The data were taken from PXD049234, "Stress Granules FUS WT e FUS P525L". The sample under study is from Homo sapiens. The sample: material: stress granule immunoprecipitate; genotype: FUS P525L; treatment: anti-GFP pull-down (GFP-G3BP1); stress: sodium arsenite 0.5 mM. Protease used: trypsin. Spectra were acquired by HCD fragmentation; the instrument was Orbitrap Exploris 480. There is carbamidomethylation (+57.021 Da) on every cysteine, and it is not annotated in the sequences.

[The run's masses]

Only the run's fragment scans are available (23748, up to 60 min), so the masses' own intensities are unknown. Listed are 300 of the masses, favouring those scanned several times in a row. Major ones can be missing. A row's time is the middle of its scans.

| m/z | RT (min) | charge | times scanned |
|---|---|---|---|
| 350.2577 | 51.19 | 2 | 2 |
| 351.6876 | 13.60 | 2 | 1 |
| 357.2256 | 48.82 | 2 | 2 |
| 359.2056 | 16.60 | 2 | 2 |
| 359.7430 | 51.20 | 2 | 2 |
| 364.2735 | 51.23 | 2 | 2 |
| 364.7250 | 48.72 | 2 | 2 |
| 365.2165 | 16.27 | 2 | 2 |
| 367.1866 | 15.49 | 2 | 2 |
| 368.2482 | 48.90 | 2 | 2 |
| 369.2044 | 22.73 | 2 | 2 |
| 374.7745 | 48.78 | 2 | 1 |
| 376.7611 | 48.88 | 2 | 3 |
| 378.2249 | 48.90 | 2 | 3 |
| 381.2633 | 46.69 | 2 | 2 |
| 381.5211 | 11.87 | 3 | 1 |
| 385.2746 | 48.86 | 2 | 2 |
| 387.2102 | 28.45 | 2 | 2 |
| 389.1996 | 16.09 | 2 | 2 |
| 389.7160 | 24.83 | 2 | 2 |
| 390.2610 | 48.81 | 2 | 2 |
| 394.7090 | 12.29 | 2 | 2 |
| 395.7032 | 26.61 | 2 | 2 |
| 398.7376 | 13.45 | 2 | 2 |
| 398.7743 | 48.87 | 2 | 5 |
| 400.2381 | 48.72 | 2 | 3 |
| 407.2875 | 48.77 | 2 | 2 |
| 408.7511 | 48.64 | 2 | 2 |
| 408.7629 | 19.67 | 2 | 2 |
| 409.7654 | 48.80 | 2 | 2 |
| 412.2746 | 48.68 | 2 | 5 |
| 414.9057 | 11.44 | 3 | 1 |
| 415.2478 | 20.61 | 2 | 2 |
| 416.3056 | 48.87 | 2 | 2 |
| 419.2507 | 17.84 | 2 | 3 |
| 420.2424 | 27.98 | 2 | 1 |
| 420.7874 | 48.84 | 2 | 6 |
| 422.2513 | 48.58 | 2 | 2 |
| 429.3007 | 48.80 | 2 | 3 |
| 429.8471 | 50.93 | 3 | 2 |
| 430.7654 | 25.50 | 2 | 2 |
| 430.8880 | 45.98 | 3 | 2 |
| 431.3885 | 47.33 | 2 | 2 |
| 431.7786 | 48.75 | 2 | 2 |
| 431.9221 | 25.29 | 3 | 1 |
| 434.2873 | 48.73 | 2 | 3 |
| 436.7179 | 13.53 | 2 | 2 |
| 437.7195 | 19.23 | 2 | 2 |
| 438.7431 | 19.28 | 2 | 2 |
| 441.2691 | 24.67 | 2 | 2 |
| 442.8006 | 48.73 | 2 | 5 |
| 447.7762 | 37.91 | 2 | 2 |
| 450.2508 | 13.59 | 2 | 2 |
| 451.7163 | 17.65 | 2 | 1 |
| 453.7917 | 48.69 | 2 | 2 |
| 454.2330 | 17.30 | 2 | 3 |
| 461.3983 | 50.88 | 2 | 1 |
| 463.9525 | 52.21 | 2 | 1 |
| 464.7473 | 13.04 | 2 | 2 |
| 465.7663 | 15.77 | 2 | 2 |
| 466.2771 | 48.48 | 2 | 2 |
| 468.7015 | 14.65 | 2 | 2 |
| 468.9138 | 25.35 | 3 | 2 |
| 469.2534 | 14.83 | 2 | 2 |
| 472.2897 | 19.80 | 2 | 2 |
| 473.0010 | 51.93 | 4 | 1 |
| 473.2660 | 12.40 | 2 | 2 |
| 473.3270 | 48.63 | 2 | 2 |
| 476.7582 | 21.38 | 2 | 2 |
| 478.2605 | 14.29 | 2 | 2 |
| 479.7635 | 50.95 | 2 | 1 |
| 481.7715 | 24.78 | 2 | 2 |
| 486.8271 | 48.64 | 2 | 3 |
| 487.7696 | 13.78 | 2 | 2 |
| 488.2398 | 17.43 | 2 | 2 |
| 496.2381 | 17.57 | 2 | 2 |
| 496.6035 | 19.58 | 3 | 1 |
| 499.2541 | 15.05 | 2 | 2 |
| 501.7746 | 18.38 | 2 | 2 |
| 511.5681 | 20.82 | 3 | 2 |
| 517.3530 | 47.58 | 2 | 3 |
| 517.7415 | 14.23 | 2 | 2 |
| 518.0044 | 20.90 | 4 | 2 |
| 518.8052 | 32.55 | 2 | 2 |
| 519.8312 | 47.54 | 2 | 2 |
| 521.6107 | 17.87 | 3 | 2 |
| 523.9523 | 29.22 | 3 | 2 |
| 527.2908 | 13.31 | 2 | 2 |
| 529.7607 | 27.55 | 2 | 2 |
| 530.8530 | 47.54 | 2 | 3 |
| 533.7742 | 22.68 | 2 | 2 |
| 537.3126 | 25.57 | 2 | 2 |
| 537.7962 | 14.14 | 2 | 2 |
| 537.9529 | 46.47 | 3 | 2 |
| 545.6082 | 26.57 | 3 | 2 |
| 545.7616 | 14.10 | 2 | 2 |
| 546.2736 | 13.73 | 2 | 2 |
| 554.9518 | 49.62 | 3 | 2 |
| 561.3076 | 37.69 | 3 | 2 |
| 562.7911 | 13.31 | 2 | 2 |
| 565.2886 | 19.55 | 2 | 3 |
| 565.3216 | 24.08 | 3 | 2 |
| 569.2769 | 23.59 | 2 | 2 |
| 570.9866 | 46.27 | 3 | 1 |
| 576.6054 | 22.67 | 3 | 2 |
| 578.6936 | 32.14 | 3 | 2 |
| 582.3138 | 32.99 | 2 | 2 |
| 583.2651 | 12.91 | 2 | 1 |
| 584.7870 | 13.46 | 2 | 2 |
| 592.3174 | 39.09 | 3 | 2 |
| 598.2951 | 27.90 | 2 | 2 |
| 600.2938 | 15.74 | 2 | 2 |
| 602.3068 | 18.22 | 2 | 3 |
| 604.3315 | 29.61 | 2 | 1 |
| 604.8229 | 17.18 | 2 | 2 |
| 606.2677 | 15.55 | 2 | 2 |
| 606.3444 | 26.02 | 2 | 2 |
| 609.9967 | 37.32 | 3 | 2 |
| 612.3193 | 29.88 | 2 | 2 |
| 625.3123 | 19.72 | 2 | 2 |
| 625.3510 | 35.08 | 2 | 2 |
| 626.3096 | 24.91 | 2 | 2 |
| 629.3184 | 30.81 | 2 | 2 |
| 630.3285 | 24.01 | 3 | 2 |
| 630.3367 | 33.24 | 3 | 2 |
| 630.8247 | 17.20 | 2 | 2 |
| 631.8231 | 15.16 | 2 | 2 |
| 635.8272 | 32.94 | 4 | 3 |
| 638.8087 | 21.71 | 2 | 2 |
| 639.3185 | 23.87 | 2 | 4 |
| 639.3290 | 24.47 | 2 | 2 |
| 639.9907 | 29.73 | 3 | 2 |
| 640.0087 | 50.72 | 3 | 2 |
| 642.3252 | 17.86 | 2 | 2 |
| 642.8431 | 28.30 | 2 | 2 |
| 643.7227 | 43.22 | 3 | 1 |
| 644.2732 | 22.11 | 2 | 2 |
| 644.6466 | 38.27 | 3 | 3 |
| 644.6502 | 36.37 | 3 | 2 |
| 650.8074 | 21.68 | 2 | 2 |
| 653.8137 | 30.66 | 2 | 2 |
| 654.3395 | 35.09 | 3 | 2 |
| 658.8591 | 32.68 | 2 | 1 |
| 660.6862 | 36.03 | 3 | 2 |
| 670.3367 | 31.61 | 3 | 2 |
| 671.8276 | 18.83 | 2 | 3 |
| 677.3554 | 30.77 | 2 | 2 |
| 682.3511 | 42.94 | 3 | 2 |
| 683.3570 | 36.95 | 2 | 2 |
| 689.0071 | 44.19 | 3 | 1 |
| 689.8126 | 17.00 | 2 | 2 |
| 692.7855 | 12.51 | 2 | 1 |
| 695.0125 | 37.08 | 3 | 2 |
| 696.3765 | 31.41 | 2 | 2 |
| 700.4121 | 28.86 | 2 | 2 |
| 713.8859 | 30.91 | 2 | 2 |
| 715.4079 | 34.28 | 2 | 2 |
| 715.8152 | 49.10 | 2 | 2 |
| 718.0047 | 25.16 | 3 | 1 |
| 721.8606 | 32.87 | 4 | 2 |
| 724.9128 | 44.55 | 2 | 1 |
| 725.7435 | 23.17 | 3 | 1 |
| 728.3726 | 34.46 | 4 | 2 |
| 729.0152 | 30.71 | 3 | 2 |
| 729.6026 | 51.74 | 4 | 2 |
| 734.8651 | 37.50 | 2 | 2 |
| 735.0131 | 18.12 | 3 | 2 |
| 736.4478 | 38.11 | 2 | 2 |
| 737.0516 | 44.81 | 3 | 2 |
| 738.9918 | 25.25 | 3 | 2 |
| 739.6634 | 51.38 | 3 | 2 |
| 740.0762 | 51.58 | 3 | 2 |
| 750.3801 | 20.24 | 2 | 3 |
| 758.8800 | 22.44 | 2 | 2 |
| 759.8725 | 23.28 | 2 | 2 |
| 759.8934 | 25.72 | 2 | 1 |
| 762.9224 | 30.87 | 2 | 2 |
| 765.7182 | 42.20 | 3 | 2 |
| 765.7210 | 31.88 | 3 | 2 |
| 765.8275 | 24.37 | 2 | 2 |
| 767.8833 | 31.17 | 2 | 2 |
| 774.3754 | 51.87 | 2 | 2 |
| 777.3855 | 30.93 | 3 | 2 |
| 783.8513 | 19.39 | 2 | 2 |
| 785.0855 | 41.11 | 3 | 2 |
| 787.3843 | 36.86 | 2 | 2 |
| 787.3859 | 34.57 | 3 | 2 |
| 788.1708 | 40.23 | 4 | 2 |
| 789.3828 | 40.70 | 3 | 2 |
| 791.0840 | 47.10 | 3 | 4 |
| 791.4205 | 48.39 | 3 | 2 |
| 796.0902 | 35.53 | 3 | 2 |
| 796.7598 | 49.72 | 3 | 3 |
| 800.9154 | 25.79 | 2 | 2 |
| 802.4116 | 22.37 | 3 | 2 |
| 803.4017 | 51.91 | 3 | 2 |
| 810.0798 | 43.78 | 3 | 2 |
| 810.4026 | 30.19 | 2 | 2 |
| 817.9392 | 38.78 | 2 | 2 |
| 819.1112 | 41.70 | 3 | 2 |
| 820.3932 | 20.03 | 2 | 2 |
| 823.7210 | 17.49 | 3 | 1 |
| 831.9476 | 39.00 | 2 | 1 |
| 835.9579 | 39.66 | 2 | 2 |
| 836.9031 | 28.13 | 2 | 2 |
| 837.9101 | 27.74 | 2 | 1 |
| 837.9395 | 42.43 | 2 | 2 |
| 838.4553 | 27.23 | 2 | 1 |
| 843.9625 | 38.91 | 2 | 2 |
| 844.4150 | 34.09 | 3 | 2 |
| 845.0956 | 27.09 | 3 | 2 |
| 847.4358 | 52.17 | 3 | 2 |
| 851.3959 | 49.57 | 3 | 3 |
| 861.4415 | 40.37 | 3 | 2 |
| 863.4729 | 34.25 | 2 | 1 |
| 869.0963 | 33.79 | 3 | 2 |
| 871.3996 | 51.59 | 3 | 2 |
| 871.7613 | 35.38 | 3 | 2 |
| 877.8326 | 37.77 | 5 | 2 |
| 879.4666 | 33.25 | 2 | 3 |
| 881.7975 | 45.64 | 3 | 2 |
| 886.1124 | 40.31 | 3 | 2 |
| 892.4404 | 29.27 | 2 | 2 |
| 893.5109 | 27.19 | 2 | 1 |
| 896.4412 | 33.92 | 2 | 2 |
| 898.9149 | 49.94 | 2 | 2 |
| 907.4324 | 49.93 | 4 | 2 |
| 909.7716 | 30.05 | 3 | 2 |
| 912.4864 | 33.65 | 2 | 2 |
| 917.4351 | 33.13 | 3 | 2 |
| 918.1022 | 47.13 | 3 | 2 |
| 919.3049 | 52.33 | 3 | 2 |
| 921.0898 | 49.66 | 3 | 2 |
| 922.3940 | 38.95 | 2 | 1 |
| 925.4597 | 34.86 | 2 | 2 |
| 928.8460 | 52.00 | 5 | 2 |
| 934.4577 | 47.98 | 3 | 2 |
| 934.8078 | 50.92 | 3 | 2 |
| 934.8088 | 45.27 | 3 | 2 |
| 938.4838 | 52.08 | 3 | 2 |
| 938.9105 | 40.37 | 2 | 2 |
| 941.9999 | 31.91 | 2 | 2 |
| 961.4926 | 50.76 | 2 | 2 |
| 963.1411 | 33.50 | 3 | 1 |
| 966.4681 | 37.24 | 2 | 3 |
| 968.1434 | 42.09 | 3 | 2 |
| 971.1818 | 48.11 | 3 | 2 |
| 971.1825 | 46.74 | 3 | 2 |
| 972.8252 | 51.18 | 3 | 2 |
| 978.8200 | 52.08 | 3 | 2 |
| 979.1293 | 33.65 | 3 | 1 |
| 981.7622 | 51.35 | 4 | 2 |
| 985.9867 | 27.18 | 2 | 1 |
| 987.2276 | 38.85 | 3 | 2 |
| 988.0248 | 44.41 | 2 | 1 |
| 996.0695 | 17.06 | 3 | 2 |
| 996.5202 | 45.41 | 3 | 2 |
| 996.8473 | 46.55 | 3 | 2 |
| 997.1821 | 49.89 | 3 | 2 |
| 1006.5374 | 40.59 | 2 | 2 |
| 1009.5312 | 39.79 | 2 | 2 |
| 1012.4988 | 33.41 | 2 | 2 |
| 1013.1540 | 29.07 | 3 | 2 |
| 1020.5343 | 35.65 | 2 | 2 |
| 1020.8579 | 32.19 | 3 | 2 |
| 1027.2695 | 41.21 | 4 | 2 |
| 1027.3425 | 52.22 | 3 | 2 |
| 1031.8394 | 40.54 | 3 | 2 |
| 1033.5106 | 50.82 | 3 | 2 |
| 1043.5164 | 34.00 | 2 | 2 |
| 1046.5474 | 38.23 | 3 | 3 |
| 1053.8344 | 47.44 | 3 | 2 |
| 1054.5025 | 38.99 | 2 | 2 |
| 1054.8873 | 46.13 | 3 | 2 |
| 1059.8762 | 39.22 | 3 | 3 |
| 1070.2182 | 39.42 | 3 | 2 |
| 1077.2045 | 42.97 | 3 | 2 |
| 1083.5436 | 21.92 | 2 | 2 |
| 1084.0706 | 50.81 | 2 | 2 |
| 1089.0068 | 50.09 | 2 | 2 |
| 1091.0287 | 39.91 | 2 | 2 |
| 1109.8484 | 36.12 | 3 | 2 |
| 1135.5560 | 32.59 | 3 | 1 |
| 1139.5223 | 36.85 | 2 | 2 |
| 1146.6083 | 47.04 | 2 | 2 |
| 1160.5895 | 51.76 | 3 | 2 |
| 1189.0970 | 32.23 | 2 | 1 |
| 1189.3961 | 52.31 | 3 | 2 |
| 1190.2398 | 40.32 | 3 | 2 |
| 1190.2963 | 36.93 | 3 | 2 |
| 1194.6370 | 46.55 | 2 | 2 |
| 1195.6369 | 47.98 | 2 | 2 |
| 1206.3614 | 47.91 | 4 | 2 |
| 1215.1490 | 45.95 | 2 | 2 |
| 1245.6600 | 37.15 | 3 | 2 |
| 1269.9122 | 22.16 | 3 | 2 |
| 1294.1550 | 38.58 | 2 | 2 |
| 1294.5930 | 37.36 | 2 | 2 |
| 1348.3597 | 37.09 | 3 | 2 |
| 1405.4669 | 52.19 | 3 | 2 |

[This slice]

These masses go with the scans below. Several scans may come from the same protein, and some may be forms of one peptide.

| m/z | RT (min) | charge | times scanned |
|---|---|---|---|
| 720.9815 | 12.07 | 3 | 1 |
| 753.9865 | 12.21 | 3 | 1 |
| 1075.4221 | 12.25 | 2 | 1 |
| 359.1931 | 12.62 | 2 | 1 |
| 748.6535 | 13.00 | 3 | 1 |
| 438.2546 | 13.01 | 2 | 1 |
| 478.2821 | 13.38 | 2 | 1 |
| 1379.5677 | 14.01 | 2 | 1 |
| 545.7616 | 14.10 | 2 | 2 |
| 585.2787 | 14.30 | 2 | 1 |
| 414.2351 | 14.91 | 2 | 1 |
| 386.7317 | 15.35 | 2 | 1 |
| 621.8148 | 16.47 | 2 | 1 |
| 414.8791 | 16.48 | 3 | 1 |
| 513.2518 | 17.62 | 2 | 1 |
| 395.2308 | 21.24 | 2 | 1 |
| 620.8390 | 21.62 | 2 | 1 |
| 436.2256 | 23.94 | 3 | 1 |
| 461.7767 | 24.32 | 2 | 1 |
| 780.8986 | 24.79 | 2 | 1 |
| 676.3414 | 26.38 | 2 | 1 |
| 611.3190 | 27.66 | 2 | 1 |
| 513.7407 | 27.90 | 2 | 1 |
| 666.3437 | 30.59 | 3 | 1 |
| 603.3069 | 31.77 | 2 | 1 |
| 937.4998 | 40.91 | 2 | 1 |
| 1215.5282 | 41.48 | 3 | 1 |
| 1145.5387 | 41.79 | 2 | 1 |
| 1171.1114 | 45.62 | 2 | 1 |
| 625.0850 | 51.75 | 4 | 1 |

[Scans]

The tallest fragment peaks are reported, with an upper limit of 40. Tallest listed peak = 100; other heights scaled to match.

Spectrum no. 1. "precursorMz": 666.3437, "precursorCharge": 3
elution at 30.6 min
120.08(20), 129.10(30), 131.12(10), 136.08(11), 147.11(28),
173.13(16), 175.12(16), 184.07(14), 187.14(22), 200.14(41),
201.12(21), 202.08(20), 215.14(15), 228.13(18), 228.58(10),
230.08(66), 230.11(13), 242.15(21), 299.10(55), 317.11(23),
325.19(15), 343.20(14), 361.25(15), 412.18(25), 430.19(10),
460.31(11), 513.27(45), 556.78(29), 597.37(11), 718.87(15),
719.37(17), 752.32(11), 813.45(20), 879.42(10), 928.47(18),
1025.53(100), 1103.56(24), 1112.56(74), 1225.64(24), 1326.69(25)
Assignment: NDSLLQTLSPDSEHVTLK
Posterior probability: 0.99
Lower-ranked matches: none
From: A-kinase anchor protein 9 (AKAP9, Q99996)
Assignments:
y1-H2O	129.10
y1	147.11
internal-SL-CO	173.13
internal-TL-CO	187.14
internal-SL	201.12
a2	202.08
internal-TL	215.14
b2	230.08
internal-QT	230.11
internal-LQ	242.15
b3-H2O	299.10
b3	317.11
internal-LQT-H2O	325.19
internal-LQT	343.20
y3	361.25
b4-H2O	412.18
b4	430.19
y4	460.31
y9 2+	513.27
y10 2+	556.78
y5	597.37
y13-H2O 2+	718.87
y13-NH3 2+	719.37
y7	813.45
y8	928.47
y9	1025.53
y10	1112.56
y11	1225.64
y12	1326.69

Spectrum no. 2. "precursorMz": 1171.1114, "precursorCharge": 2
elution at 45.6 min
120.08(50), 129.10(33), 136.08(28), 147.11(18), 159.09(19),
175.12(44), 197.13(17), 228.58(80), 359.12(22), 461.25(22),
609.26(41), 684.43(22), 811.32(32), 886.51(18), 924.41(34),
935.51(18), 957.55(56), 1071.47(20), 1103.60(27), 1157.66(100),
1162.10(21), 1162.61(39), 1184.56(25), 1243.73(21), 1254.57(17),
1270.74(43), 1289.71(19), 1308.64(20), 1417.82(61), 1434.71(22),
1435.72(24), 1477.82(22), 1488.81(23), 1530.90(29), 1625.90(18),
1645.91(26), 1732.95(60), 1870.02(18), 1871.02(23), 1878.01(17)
Assignment: DGADIHSDLFISIAQALLGGTAR
Posterior probability: 0.99
Lower-ranked matches: none
From: DnaJ homolog subfamily A member 3, mitochondrial (DNAJA3, Q96EY1)
Assignments:
imm F	120.08
y1	175.12
b4	359.12
y5	461.25
b6	609.26
b8	811.32
y9	886.51
b9	924.41
y18 2+	935.51
y10	957.55
b10	1071.47
y12	1157.66
p-H2O 2+	1162.10
p-NH3 2+	1162.61
b11	1184.56
y13	1270.74
y14	1417.82
y15	1530.90
y16	1645.91
y17	1732.95
y18	1870.02
y18 isotope	1871.02

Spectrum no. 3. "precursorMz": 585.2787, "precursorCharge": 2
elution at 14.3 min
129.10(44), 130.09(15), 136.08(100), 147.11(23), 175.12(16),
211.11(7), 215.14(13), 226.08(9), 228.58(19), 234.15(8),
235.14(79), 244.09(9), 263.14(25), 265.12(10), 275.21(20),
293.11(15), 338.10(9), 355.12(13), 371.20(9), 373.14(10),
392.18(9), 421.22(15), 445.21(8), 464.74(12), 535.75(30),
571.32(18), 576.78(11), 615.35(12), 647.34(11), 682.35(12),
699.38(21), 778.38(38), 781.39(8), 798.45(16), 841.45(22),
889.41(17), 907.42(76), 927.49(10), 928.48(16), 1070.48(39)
Assignment: VYEMEQDKK
Posterior probability: 0.99
Lower-ranked matches: none
From: A-kinase anchor protein 9 (AKAP9, Q99996)
Assignments:
y1-H2O	129.10
y1-NH3	130.09
imm Y	136.08
y1	147.11
a2	235.14
internal-QD	244.09
b2	263.14
internal-YE-CO	265.12
y2	275.21
internal-YE	293.11
internal-EQD-H2O	355.12
internal-EQD	373.14
b3	392.18
y7-H2O 2+	445.21
y8 2+	535.75
y5	647.34
y6	778.38
y7-H2O	889.41
y7	907.42
y8	1070.48

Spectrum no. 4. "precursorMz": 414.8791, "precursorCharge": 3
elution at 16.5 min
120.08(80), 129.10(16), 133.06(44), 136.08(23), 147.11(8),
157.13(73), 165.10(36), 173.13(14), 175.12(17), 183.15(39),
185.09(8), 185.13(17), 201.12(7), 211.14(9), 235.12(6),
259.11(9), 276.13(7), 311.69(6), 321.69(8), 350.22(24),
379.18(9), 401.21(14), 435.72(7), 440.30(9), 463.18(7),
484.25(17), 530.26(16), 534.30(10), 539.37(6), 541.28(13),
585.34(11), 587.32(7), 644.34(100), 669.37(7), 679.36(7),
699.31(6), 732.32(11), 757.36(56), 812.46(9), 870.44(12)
Assignment: FQPISEHQTR
Posterior probability: 0.99
Lower-ranked matches: none
From: A-kinase anchor protein 9 (AKAP9, Q99996)
Assignments:
imm F	120.08
y1	175.12
b2-NH3	259.11
b2	276.13
y6 2+	379.18
y7 2+	435.72
y8 2+	484.25
y4	541.28
y6	757.36
y7	870.44

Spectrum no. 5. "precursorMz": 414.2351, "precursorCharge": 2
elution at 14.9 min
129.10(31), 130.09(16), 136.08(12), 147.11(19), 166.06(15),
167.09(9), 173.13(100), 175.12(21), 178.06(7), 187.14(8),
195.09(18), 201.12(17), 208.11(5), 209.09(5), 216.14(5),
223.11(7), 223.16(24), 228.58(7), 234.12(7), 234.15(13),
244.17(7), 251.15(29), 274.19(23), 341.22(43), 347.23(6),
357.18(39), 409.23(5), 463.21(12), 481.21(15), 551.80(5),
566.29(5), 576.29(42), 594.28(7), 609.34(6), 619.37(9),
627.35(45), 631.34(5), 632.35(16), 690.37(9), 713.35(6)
Assignment: SLGTQPPK
Posterior probability: 0.99
Lower-ranked matches: none
From: Nucleolar and coiled-body phosphoprotein 1 (NOLC1, Q14978)
Assignments:
y1-H2O	129.10
y1-NH3	130.09
y1	147.11
a2	173.13
b2	201.12
y2	244.17
y3	341.22
b6-H2O	566.29
y6-H2O	609.34
y6	627.35

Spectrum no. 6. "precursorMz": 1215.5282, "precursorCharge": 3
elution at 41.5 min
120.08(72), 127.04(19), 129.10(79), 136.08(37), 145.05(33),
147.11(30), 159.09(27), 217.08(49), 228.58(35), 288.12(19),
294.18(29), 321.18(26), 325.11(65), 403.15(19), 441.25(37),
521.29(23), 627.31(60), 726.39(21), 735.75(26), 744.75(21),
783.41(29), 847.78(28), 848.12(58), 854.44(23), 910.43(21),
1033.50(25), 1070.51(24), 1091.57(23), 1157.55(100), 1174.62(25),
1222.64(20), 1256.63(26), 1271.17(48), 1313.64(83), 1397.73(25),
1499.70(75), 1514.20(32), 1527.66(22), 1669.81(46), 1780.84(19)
Assignment: unassigned

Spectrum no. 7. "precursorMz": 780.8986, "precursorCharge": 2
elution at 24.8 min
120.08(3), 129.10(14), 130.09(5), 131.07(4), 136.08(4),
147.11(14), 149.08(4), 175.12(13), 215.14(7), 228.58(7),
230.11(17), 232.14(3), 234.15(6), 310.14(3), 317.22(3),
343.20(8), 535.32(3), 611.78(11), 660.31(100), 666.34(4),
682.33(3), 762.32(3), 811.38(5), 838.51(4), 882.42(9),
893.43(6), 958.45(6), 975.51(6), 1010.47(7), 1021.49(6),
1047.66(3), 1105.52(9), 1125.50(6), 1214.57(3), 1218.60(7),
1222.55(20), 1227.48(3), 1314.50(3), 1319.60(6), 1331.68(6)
Assignment: TQLLFSHEEELSK
Posterior probability: 0.99
Lower-ranked matches: none
From: A-kinase anchor protein 9 (AKAP9, Q99996)
Assignments:
imm F	120.08
y1-H2O	129.10
y1-NH3	130.09
y1	147.11
b2	230.11
y2	234.15
b3	343.20
y11 2+	666.34
y8	958.45
y9	1105.52
b10	1214.57
y10	1218.60
y11	1331.68
Likely interfering peptide: ELPPDQAEYCIAR, 2+, precursor 781.37. Ions: y1 175.12, y5 682.33, y6 811.38, y7 882.42, y8 1010.47, y9 1125.50, y10 1222.55, y11 1319.60

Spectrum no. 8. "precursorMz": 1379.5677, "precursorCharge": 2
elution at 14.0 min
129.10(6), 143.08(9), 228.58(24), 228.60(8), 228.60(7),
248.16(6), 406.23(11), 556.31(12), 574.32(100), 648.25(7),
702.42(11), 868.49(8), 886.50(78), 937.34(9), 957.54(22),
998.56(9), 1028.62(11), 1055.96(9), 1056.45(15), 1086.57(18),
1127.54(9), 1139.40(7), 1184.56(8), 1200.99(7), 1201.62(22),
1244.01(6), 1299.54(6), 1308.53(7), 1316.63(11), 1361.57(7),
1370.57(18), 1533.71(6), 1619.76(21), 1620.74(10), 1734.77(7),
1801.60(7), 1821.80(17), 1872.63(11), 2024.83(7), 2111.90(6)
Assignment: AAESSSDSSDSDSSEDDEAPSKPAGTTK
Posterior probability: 0.99
Lower-ranked matches: none
From: Nucleolar and coiled-body phosphoprotein 1 (NOLC1, Q14978)
Assignments:
y1-H2O	129.10
b2	143.08
y2	248.16
y4	406.23
y6-H2O	556.31
y6	574.32
b7	648.25
y7	702.42
y9-H2O	868.49
y9	886.50
b10	937.34
y10	957.54
y21 2+	1055.96
y21 2+ isotope	1056.45
y11	1086.57
b12	1139.40
y12	1201.62
y25 2+	1244.01
y26-H2O 2+	1299.54
y26 2+	1308.53
y13	1316.63
p-H2O 2+	1370.57
y17	1734.77
b18	1801.60
y18	1821.80
b19	1872.63

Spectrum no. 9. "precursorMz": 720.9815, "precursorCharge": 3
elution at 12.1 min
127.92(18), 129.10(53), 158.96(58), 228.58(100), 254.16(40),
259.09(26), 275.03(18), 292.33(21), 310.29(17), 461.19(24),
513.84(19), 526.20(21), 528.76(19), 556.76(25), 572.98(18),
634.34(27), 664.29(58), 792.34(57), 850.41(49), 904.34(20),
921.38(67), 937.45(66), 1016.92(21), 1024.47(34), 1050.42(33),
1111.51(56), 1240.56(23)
Assignment: KADSSSSEEESSSSEEEKTK
Posterior probability: 0.90
Lower-ranked matches: none
From: Nucleolar and coiled-body phosphoprotein 1 (NOLC1, Q14978)
Assignments:
y1-H2O	129.10
internal-EE	259.09
b9 2+	461.19
y5	634.34
b8	792.34
y7	850.41
b9	921.38
y8	937.45
y19 2+	1016.92
y9	1024.47
b10	1050.42
y10	1111.51
y11	1240.56

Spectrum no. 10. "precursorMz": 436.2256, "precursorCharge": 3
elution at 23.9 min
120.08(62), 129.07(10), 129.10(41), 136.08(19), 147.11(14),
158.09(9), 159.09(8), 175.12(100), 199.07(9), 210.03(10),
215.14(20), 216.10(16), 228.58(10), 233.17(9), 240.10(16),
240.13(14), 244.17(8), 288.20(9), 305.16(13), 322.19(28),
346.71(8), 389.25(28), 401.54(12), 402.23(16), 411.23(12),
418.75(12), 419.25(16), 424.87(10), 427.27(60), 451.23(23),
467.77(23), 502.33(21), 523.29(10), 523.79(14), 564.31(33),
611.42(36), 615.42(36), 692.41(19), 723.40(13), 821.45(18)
Assignment: NEEIEKLEFR
Posterior probability: 0.99
Lower-ranked matches: none
From: A-kinase anchor protein 9 (AKAP9, Q99996)
Assignments:
imm F	120.08
y1-NH3	158.09
y1	175.12
a2	216.10
y2-NH3	305.16
y2	322.19
y5 2+	346.71
y6-H2O 2+	402.23
y6 2+	411.23
y3	451.23
y7 2+	467.77
y8-H2O 2+	523.29
y4	564.31
y5	692.41
y6	821.45

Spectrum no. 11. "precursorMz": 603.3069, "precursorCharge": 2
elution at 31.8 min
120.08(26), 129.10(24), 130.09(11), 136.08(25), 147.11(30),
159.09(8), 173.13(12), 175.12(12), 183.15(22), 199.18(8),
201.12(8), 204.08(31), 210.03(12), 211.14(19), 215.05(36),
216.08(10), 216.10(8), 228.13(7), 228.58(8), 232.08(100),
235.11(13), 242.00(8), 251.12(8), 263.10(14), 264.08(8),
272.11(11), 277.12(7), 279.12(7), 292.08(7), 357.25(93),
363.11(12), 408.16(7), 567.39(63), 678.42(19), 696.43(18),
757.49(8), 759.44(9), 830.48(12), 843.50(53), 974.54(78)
Assignment: ACMFEPLPIK
Posterior probability: 0.99
Lower-ranked matches: none
From: A-kinase anchor protein 9 (AKAP9, Q99996)
Assignments:
imm F	120.08
y1-H2O	129.10
y1-NH3	130.09
y1	147.11
internal-PL-CO	183.15
a2	204.08
internal-PL	211.14
b2	232.08
internal-MF-CO	251.12
internal-CM-CO	264.08
internal-FE	277.12
internal-MF	279.12
internal-CM	292.08
y3	357.25
b3	363.11
internal-MFE	408.16
y5	567.39
y6-H2O	678.42
y6	696.43
y7	843.50
y8	974.54

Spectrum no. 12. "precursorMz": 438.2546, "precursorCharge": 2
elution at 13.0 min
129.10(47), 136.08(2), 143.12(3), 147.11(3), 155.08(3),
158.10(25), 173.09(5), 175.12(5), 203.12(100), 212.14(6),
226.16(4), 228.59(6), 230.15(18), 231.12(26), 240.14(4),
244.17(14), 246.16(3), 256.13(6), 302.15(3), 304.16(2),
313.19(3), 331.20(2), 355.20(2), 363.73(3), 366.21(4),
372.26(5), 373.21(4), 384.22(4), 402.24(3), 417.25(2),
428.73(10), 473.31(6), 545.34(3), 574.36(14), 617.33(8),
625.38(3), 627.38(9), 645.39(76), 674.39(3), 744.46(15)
Assignment: MVATTKPK
Posterior probability: 0.99
Lower-ranked matches: none
From: Nucleolar and coiled-body phosphoprotein 1 (NOLC1, Q14978)
Assignments:
y1-H2O	129.10
y1	147.11
internal-AT-H2O	155.08
internal-AT	173.09
a2	203.12
internal-TK-H2O	212.14
y2-H2O	226.16
internal-TK	230.15
b2	231.12
y2	244.17
b3	302.15
internal-TTK	331.20
y7-H2O 2+	363.73
y3	372.26
internal-ATTK	402.24
y4	473.31
y5	574.36
y6-H2O	627.38
y6	645.39
y7	744.46

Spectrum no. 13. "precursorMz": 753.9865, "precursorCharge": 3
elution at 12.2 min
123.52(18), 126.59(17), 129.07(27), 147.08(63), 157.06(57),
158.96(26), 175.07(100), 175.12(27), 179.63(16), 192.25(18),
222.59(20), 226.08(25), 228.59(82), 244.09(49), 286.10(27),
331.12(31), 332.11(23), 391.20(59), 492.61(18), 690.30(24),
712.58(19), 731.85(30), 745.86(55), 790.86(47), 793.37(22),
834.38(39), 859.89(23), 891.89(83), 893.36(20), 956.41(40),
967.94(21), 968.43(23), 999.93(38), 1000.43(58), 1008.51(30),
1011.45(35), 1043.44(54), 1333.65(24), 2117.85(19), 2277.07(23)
Assignment: SSSSEDSSSDEEEEQKKPM[+15.9949]K
Posterior probability: 0.90
Lower-ranked matches: none
From: Nucleolar and coiled-body phosphoprotein 1 (NOLC1, Q14978)
Assignments:
a2	147.08
b2-H2O	157.06
b2	175.07
b3-H2O	244.09
b4-H2O	331.12
internal-SED	332.11
y3	391.20
y13 2+	790.86
y14 2+	834.38
y15-CH4SO 2+	859.89
y15 2+	891.89
y16 2+	956.41
y17 2+	999.93
y17 2+ isotope	1000.43
y18-CH4SO 2+	1011.45
y18 2+	1043.44

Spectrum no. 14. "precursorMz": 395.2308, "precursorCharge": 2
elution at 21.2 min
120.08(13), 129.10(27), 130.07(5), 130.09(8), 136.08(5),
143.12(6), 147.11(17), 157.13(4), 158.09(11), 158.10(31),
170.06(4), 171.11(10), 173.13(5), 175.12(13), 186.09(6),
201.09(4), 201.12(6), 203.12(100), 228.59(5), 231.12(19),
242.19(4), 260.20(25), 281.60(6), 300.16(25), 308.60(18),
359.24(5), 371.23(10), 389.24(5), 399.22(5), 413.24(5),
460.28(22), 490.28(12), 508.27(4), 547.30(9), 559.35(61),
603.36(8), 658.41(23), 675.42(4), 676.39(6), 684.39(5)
Assignment: MVVAELK
Posterior probability: 0.99
Lower-ranked matches: none
From: A-kinase anchor protein 9 (AKAP9, Q99996)
Assignments:
y1-H2O	129.10
y1-NH3	130.09
internal-VA-CO	143.12
y1	147.11
internal-VA	171.11
internal-AE	201.09
a2	203.12
b2	231.12
y2-H2O	242.19
y2	260.20
internal-VAE	300.16
y3-H2O	371.23
y3	389.24
internal-VVAE	399.22
internal-VAEL	413.24
y4	460.28
y5	559.35
y6	658.41

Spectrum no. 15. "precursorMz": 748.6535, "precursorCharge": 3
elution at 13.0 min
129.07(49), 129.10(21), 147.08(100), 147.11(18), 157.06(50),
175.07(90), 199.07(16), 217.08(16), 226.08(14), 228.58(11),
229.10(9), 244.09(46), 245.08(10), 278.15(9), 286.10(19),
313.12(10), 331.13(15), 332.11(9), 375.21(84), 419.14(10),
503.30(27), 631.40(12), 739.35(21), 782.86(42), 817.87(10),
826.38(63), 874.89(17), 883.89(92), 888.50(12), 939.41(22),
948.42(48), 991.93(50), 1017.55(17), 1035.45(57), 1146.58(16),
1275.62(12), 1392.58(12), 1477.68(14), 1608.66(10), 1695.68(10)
Compared with scan 13, the neutral mass is about 16.00 Da lighter. Shared peaks include that scan's b2. Moved by the same mass, divided by the ion's charge: scan 13's y3 to 375.21, y13 2+ to 782.86, y14 2+ to 826.38, y15 2+ to 883.89, y16 2+ to 948.42.
Assignment: SSSSEDSSSDEEEEQKKPMK
Posterior probability: 0.99
Lower-ranked matches: none
From: Nucleolar and coiled-body phosphoprotein 1 (NOLC1, Q14978)
Assignments:
y1-H2O	129.10
a2	147.08
y1	147.11
b2-H2O	157.06
b2	175.07
internal-SE-H2O	199.07
internal-SE	217.08
internal-PM	229.10
b3-H2O	244.09
internal-ED	245.08
y2	278.15
b4-H2O	331.13
internal-SED	332.11
y3	375.21
internal-SSED	419.14
y4	503.30
y5	631.40
y12 2+	739.35
y13 2+	782.86
y14-NH3 2+	817.87
y14 2+	826.38
y15-H2O 2+	874.89
y15 2+	883.89
y7	888.50
y16-H2O 2+	939.41
y16 2+	948.42
y17 2+	991.93
y8	1017.55
y18 2+	1035.45
y9	1146.58
y10	1275.62
y12	1477.68

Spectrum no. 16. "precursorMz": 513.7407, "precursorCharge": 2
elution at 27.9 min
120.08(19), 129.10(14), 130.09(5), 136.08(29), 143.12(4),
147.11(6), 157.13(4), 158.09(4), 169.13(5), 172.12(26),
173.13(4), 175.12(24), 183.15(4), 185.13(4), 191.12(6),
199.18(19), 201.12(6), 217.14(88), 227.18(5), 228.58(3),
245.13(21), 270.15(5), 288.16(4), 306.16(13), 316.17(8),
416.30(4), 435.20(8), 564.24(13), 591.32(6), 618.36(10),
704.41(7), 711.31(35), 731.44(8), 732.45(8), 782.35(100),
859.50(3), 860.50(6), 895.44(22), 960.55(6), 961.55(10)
Assignment: MLAFEEMR
Posterior probability: 0.99
Lower-ranked matches: none
From: Centriolar coiled-coil protein of 110 kDa (CCP110, O43303)
Assignments:
imm F	120.08
internal-LA-CO	157.13
y1-NH3	158.09
y1	175.12
internal-LA	185.13
a2	217.14
b2	245.13
y2	306.16
b3	316.17
y3	435.20
y4	564.24
y5	711.31
y6	782.35
y7	895.44
Likely interfering peptide: LLDAYTQISDLKR, 3+, precursor 512.62. Ions: b2 227.18, y3 416.30, y5 618.36, y6 731.44, y7 859.50, y8 960.55

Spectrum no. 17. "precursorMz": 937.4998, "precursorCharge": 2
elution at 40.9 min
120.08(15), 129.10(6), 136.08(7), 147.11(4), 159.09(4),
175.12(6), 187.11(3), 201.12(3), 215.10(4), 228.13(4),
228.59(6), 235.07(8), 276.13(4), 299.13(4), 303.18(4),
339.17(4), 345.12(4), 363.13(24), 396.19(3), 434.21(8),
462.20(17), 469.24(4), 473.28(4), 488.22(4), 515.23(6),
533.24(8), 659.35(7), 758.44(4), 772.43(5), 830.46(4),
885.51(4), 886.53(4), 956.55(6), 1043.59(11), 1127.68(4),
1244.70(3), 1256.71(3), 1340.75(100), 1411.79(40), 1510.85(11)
Assignment: M[+15.9949]SQVAPSLSALIGEAVGAR selected as M+1
Posterior probability: 0.90
Lower-ranked matches: none
From: Nucleolar protein 56 (NOP56, O00567)
Assignments:
y1	175.12
internal-SL	201.12
internal-QV	228.13
b2	235.07
b3-CH4SO	299.13
y3	303.18
b3-H2O	345.12
b3	363.13
a4	434.21
b4	462.20
b5-CH4SO	469.24
y5	473.28
b5-H2O	515.23
b5	533.24
y7	659.35
y8	772.43
y9	885.51
y10	956.55
y11	1043.59
y14	1340.75
y15	1411.79
y16	1510.85

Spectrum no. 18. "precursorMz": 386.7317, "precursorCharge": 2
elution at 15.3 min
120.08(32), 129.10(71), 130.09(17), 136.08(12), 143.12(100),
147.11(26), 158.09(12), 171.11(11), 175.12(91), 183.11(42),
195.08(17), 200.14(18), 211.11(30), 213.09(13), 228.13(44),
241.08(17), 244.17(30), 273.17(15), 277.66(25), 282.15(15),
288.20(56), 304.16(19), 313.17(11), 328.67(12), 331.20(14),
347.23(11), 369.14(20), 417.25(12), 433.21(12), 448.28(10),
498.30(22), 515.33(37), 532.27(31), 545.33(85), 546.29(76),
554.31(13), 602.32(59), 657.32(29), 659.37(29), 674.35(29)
Assignment: INPTTVK
Posterior probability: 0.75
Lower-ranked matches: LNLTSPK (0.20)
The fragments do not clearly separate these candidates.
From: A-kinase anchor protein 9 (AKAP9, Q99996), if the peptide is right
Assignments for the first candidate:
y1-H2O	129.10
y1-NH3	130.09
y1	147.11
a2	200.14
b2-NH3	211.11
b2	228.13
y5 2+	273.17
y3	347.23
y4	448.28
y5	545.33
y6	659.37

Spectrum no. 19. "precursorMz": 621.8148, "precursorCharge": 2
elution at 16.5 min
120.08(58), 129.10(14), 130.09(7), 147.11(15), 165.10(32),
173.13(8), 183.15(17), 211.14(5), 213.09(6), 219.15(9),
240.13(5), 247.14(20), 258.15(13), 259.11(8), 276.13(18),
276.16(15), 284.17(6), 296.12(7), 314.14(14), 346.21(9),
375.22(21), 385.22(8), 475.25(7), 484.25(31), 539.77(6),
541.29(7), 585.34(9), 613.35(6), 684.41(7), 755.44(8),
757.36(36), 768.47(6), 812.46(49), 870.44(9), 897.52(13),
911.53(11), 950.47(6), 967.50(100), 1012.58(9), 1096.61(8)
Same neutral mass as scan 4, at another charge and at about the same time. Shared peaks include that scan's b2, y4, y6, y7 and y8 2+.
Assignment: FQPISEHQTR
Posterior probability: 0.90
Lower-ranked matches: none
From: A-kinase anchor protein 9 (AKAP9, Q99996)
Assignments:
imm F	120.08
internal-PI-CO	183.15
internal-PI	211.14
b2-NH3	259.11
b2	276.13
y8 2+	484.25
y9-NH3 2+	539.77
y4	541.29
y6	757.36
y7	870.44
y8-NH3	950.47
y8	967.50

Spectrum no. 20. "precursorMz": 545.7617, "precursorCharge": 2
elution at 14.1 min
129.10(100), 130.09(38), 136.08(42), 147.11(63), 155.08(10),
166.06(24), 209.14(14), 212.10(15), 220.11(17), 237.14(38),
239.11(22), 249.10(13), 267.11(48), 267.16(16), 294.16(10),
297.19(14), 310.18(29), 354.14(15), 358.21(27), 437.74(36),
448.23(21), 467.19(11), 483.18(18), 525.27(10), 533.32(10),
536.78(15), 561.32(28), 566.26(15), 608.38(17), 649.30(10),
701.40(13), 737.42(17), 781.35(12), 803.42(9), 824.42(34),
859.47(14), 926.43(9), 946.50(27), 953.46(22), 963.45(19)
Assignment: HEAEVTNYK
Posterior probability: 0.99
Lower-ranked matches: none
From: A-kinase anchor protein 9 (AKAP9, Q99996)
Assignments:
y1-H2O	129.10
y1-NH3	130.09
imm Y	136.08
y1	147.11
a2	239.11
b2-H2O	249.10
b2	267.11
y2	310.18
b4	467.19
y4	525.27
b5	566.26
b6-H2O	649.30
b7	781.35
y7	824.42
y8	953.46
Likely interfering peptide: VHGPGIQSGTTNKPNK, 3+, precursor 545.63. Ions: b2 237.14, b3 294.16, y3 358.21, b5 448.23, b6 561.32, y6 701.40, y8 859.47, y9 946.50

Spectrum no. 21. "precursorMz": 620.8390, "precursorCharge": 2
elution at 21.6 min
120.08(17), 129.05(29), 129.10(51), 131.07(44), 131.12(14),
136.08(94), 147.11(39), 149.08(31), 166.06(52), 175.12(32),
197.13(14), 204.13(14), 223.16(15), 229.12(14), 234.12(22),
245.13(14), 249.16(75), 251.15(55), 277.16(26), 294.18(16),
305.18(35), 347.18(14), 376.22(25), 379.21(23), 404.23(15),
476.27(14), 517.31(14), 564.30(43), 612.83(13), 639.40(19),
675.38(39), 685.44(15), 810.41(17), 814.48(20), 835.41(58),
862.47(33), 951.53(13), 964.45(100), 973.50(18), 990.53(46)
Assignment: IHQLELQTMK
Posterior probability: 0.99
Lower-ranked matches: none
From: A-kinase anchor protein 9 (AKAP9, Q99996)
Assignments:
y1-H2O	129.10
y1	147.11
a2	223.16
b2	251.15
b3	379.21
y9 2+	564.30
b7	862.47
y8-NH3	973.50
y8	990.53

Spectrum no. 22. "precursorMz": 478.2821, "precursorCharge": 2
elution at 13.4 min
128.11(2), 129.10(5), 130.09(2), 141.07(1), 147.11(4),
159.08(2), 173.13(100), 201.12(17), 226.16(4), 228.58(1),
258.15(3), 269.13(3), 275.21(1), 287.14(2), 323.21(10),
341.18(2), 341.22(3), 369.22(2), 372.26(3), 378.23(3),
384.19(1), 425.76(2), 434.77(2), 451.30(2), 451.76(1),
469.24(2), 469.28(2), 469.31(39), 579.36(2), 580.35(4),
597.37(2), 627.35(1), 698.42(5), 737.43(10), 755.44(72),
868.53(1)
Relative to scan 5, this peptide measures about 128.09 Da heavier. The peaks in common include scan 5's b2 and y1. Shifted by that mass: that scan's y2 to 372.26 (y3 here), y3 to 469.31 (y4 here), y6 to 755.44 (y7 here).
Assignment: SLGTQPPKK
Posterior probability: 0.99
Lower-ranked matches: none
From: Nucleolar and coiled-body phosphoprotein 1 (NOLC1, Q14978)
Assignments:
y1-H2O	129.10
y1-NH3	130.09
internal-GT-H2O	141.07
y1	147.11
internal-GT	159.08
a2	173.13
b2	201.12
internal-PK	226.16
b3	258.15
internal-GTQ-H2O	269.13
y2	275.21
internal-GTQ	287.14
internal-PPK	323.21
b4-H2O	341.18
y7-H2O 2+	369.22
y3	372.26
y7 2+	378.23
internal-GTQP	384.19
y8-H2O 2+	425.76
y8 2+	434.77
y4-H2O	451.30
b5-H2O	469.24
p-H2O 2+	469.28
y4	469.31
y5-NH3	580.35
y5	597.37
y6	698.42
y7-H2O	737.43
y7	755.44
y8	868.53

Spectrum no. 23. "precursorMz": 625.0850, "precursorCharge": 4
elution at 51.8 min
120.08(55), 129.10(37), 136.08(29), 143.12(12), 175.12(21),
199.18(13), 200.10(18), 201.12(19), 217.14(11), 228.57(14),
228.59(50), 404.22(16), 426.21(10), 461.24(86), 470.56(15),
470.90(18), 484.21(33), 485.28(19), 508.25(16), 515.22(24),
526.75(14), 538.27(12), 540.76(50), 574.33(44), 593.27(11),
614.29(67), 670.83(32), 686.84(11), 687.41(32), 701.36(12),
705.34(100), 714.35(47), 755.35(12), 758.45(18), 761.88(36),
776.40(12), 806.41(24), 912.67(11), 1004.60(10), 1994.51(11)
Relative to scan 2, the neutral mass is about 156.10 Da heavier. Recurring here: scan 2's y1 and y5. Moved by the same mass: scan 2's b4 to 515.22 (b5 here).
Assignment: RDGADIHSDLFISIAQALLGGTAR
Posterior probability: 0.99
Lower-ranked matches: none
From: DnaJ homolog subfamily A member 3, mitochondrial (DNAJA3, Q96EY1)
Assignments:
imm F	120.08
y1	175.12
internal-AQ	200.10
internal-IS	201.12
y4	404.22
y5	461.24
b9 2+	484.21
b5	515.22
b10 2+	540.76
y6	574.33
b11 2+	614.29
b12 2+	670.83
y7	687.41
b13-H2O 2+	705.34
b13 2+	714.35
y8	758.45
b14-H2O 2+	761.88
b15 2+	806.41

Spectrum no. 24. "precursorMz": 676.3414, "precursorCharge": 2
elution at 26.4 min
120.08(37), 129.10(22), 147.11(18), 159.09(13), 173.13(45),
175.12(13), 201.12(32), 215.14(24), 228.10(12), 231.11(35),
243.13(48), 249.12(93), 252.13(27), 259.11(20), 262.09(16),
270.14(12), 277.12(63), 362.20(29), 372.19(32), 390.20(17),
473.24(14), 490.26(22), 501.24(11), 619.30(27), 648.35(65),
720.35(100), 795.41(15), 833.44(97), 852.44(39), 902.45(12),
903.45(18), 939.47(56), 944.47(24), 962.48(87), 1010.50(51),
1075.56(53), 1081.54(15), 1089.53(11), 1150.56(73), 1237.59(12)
Assignment: EFLELTEQSQK
Posterior probability: 0.99
Lower-ranked matches: none
From: A-kinase anchor protein 9 (AKAP9, Q99996)
Assignments:
imm F	120.08
y1-H2O	129.10
y1	147.11
internal-LT	215.14
internal-LE	243.13
a2	249.12
b2-H2O	259.11
b2	277.12
y3	362.20
b3-H2O	372.19
b3	390.20
y4-NH3	473.24
y4	490.26
b4-H2O	501.24
y5	619.30
y6	720.35
y7	833.44
y8-H2O	944.47
y8	962.48
y9	1075.56

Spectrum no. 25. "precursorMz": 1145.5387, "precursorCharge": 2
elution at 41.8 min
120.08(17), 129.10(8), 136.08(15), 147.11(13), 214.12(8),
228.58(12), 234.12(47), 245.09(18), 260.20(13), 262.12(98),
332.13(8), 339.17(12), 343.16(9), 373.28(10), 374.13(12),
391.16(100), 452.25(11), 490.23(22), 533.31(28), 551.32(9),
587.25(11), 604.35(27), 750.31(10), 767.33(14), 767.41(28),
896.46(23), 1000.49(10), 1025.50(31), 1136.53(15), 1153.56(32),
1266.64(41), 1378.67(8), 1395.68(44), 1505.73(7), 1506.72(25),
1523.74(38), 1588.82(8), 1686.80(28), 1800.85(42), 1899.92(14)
Assignment: NFEVNYQELQEEYACLLK
Posterior probability: 0.99
Lower-ranked matches: none
From: A-kinase anchor protein 9 (AKAP9, Q99996)
Assignments:
imm F	120.08
y1-H2O	129.10
imm Y	136.08
y1	147.11
internal-VN	214.12
a2	234.12
b2-NH3	245.09
y2	260.20
b2	262.12
internal-EVN	343.16
y3	373.28
b3-NH3	374.13
b3	391.16
b4	490.23
y4	533.31
b5-NH3	587.25
y5	604.35
b6-NH3	750.31
b6	767.33
y6	767.41
y7	896.46
y8	1025.50
p-H2O 2+	1136.53
y9	1153.56
y10	1266.64
y11-NH3	1378.67
y11	1395.68
y12-H2O	1505.73
y12-NH3	1506.72
y12	1523.74
y13	1686.80
y14	1800.85
y15	1899.92

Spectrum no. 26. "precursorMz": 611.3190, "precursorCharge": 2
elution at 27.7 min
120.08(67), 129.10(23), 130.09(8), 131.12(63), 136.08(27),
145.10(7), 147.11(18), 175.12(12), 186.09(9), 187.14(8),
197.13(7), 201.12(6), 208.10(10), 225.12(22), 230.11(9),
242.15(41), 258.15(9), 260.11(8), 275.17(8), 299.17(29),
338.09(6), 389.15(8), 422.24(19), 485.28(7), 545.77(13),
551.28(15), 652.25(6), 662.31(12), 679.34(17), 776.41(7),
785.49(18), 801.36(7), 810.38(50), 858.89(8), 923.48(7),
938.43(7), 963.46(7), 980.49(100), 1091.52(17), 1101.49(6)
Assignment: LQGIMQEFQK
Posterior probability: 0.99
Lower-ranked matches: none
From: A-kinase anchor protein 9 (AKAP9, Q99996)
Assignments:
imm F	120.08
y1-H2O	129.10
y1-NH3	130.09
y1	147.11
internal-QG	186.09
b2-NH3	225.12
b2	242.15
y2-NH3	258.15
internal-MQ	260.11
y2	275.17
b3	299.17
internal-MQE	389.15
y3	422.24
y9-H2O 2+	545.77
y4	551.28
y5-NH3	662.31
y5	679.34
y6	810.38
y8-NH3	963.46
y8	980.49
y9-NH3	1091.52

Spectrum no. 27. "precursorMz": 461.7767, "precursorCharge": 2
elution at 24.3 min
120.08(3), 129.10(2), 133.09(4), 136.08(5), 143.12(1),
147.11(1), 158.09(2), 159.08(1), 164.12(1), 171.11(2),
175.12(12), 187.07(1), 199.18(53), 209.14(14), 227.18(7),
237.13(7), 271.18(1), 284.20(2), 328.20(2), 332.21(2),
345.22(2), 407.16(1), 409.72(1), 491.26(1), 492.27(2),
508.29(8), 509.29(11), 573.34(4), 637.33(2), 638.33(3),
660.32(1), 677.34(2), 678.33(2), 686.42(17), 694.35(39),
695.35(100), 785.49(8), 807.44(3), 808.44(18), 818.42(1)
Assignment: HVLGILDR
Posterior probability: 0.99
Lower-ranked matches: none
From: A-kinase anchor protein 9 (AKAP9, Q99996)
Assignments:
y1-NH3	158.09
y1	175.12
a2	209.14
b2	237.13
b3-H2O	332.21
y5	573.34
y6	686.42
y7	785.49

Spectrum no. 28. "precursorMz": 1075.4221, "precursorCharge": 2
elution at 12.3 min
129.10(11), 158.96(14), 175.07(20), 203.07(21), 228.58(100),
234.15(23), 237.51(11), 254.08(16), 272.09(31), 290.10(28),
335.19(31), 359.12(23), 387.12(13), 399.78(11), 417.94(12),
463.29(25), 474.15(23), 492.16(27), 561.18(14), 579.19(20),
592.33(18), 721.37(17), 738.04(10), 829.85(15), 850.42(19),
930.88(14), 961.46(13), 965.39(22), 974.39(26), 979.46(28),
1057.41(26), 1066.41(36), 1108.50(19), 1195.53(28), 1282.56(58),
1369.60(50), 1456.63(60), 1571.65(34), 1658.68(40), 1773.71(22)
Assignment: DSSSDSDSSSSEEEEEKTSK
Posterior probability: 0.99
Lower-ranked matches: none
From: Nucleolar and coiled-body phosphoprotein 1 (NOLC1, Q14978)
Assignments:
y1-H2O	129.10
a2	175.07
b2	203.07
y2	234.15
b3-H2O	272.09
b3	290.10
y3	335.19
b4-H2O	359.12
y4	463.29
b5-H2O	474.15
b5	492.16
b6-H2O	561.18
b6	579.19
y5	592.33
y6	721.37
y15 2+	829.85
y7	850.42
y17 2+	930.88
y18-H2O 2+	965.39
y18 2+	974.39
y8	979.46
p-H2O 2+	1066.41
y9	1108.50
y10	1195.53
y11	1282.56
y12	1369.60
y13	1456.63
y14	1571.65
y15	1658.68
y16	1773.71

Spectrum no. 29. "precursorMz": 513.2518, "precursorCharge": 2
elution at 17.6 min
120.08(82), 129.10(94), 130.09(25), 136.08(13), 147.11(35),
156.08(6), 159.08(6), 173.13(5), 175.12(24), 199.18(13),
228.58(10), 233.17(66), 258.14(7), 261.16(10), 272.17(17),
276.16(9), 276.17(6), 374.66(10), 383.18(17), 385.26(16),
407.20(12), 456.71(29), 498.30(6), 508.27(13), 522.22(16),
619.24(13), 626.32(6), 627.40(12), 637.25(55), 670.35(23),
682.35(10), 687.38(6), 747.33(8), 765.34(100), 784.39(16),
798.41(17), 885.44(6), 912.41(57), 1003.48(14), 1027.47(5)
Assignment: LFKDDMEK
Posterior probability: 0.99
Lower-ranked matches: none
From: A-kinase anchor protein 9 (AKAP9, Q99996)
Assignments:
imm F	120.08
y1-H2O	129.10
y1-NH3	130.09
y1	147.11
a2	233.17
y2-H2O	258.14
b2	261.16
y2	276.16
internal-FK	276.17
y6-NH3 2+	374.66
y6 2+	383.18
y3	407.20
y7 2+	456.71
y4	522.22
y5-H2O	619.24
y5	637.25
y6-H2O	747.33
y6	765.34
y7	912.41
Likely interfering peptide: VRIEGDNENKLPR, 3+, precursor 513.95. Ions: y1 175.12, y2 272.17, y3 385.26, b4 498.30, y5 627.40, b6 670.35, b7 784.39

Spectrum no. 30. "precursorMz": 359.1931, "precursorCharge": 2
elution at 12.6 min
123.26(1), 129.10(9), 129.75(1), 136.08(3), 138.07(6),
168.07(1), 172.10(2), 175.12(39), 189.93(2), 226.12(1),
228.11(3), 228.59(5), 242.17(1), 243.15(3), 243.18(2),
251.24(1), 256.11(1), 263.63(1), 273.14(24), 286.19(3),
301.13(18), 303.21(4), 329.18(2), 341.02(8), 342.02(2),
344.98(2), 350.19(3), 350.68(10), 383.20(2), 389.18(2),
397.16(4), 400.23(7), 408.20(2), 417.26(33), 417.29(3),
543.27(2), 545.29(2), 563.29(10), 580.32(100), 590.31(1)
Assignment: HGPPGPR
Posterior probability: 0.25
Lower-ranked matches: anything else (0.75)
From: Isoform 4 of 45 kDa calcium-binding protein (SDF4, Q9BRK5-4), if the peptide is right
Assignments:
y1	175.12
p-H2O 2+	350.19
p-NH3 2+	350.68
b6	543.27
y6-NH3	563.29
y6	580.32

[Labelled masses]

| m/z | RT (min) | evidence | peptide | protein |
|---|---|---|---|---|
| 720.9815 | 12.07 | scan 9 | KADSSSSEEESSSSEEEKTK | NOLC1 |
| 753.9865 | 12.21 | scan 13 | SSSSEDSSSDEEEEQKKPM[+15.9949]K | NOLC1 |
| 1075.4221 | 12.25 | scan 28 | DSSSDSDSSSSEEEEEKTSK | NOLC1 |
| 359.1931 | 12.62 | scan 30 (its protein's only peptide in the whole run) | HGPPGPR (only a guess) | SDF4, if the peptide is right (rests on one peptide) |
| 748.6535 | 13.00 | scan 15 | SSSSEDSSSDEEEEQKKPMK | NOLC1 |
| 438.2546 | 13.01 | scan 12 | MVATTKPK | NOLC1 |
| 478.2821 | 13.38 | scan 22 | SLGTQPPKK | NOLC1 |
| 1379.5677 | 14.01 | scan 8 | AAESSSDSSDSDSSEDDEAPSKPAGTTK | NOLC1 |
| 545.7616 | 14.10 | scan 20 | HEAEVTNYK | AKAP9 |
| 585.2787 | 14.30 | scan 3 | VYEMEQDKK | AKAP9 |
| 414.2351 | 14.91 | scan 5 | SLGTQPPK | NOLC1 |
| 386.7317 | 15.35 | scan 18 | INPTTVK (uncertain) | AKAP9, if the peptide is right |
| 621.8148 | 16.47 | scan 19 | FQPISEHQTR | AKAP9 |
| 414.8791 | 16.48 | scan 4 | FQPISEHQTR | AKAP9 |
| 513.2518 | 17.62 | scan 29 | LFKDDMEK | AKAP9 |
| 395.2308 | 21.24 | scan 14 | MVVAELK | AKAP9 |
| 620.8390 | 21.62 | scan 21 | IHQLELQTMK | AKAP9 |
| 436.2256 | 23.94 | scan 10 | NEEIEKLEFR | AKAP9 |
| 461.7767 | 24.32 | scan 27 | HVLGILDR | AKAP9 |
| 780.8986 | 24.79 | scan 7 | TQLLFSHEEELSK | AKAP9 |
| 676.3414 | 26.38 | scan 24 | EFLELTEQSQK | AKAP9 |
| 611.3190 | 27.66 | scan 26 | LQGIMQEFQK | AKAP9 |
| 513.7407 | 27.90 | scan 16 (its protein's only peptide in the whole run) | MLAFEEMR | CCP110 (rests on one peptide) |
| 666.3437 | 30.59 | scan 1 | NDSLLQTLSPDSEHVTLK | AKAP9 |
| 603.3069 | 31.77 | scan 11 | ACMFEPLPIK | AKAP9 |
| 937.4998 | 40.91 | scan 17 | M[+15.9949]SQVAPSLSALIGEAVGAR selected as M+1 | NOP56 |
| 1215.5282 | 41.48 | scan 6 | no label | - |
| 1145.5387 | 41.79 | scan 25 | NFEVNYQELQEEYACLLK | AKAP9 |
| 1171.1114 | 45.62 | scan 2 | DGADIHSDLFISIAQALLGGTAR | DNAJA3 |
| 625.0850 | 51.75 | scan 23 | RDGADIHSDLFISIAQALLGGTAR | DNAJA3 |

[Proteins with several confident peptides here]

- Scans 1, 3, 4, 7, 10, 11, 14, 19, 20, 21, 24, 25, 26, 27 and 29: 14 peptides of A-kinase anchor protein 9 (AKAP9, Q99996). These scans cover residues 227-237, 307-315, 589-597, 627-639, 856-873, 1164-1173, 1752-1759, 2100-2109, 2143-2152, 2253-2260, 2764-2773, 3159-3165, 3436-3445 and 3682-3699 of its 3907 residues. Scan 18 may belong here too.
- Scans 2 and 23: 2 peptides of DnaJ homolog subfamily A member 3, mitochondrial (DNAJA3, Q96EY1). These scans cover residues 341-364 of its 480 residues.
- Scans 5, 8, 9, 12, 13, 15, 22 and 28: 7 peptides of Nucleolar and coiled-body phosphoprotein 1 (NOLC1, Q14978). These scans cover residues 264-283, 303-311, 358-385, 420-439, 441-448 and 468-487 of its 699 residues.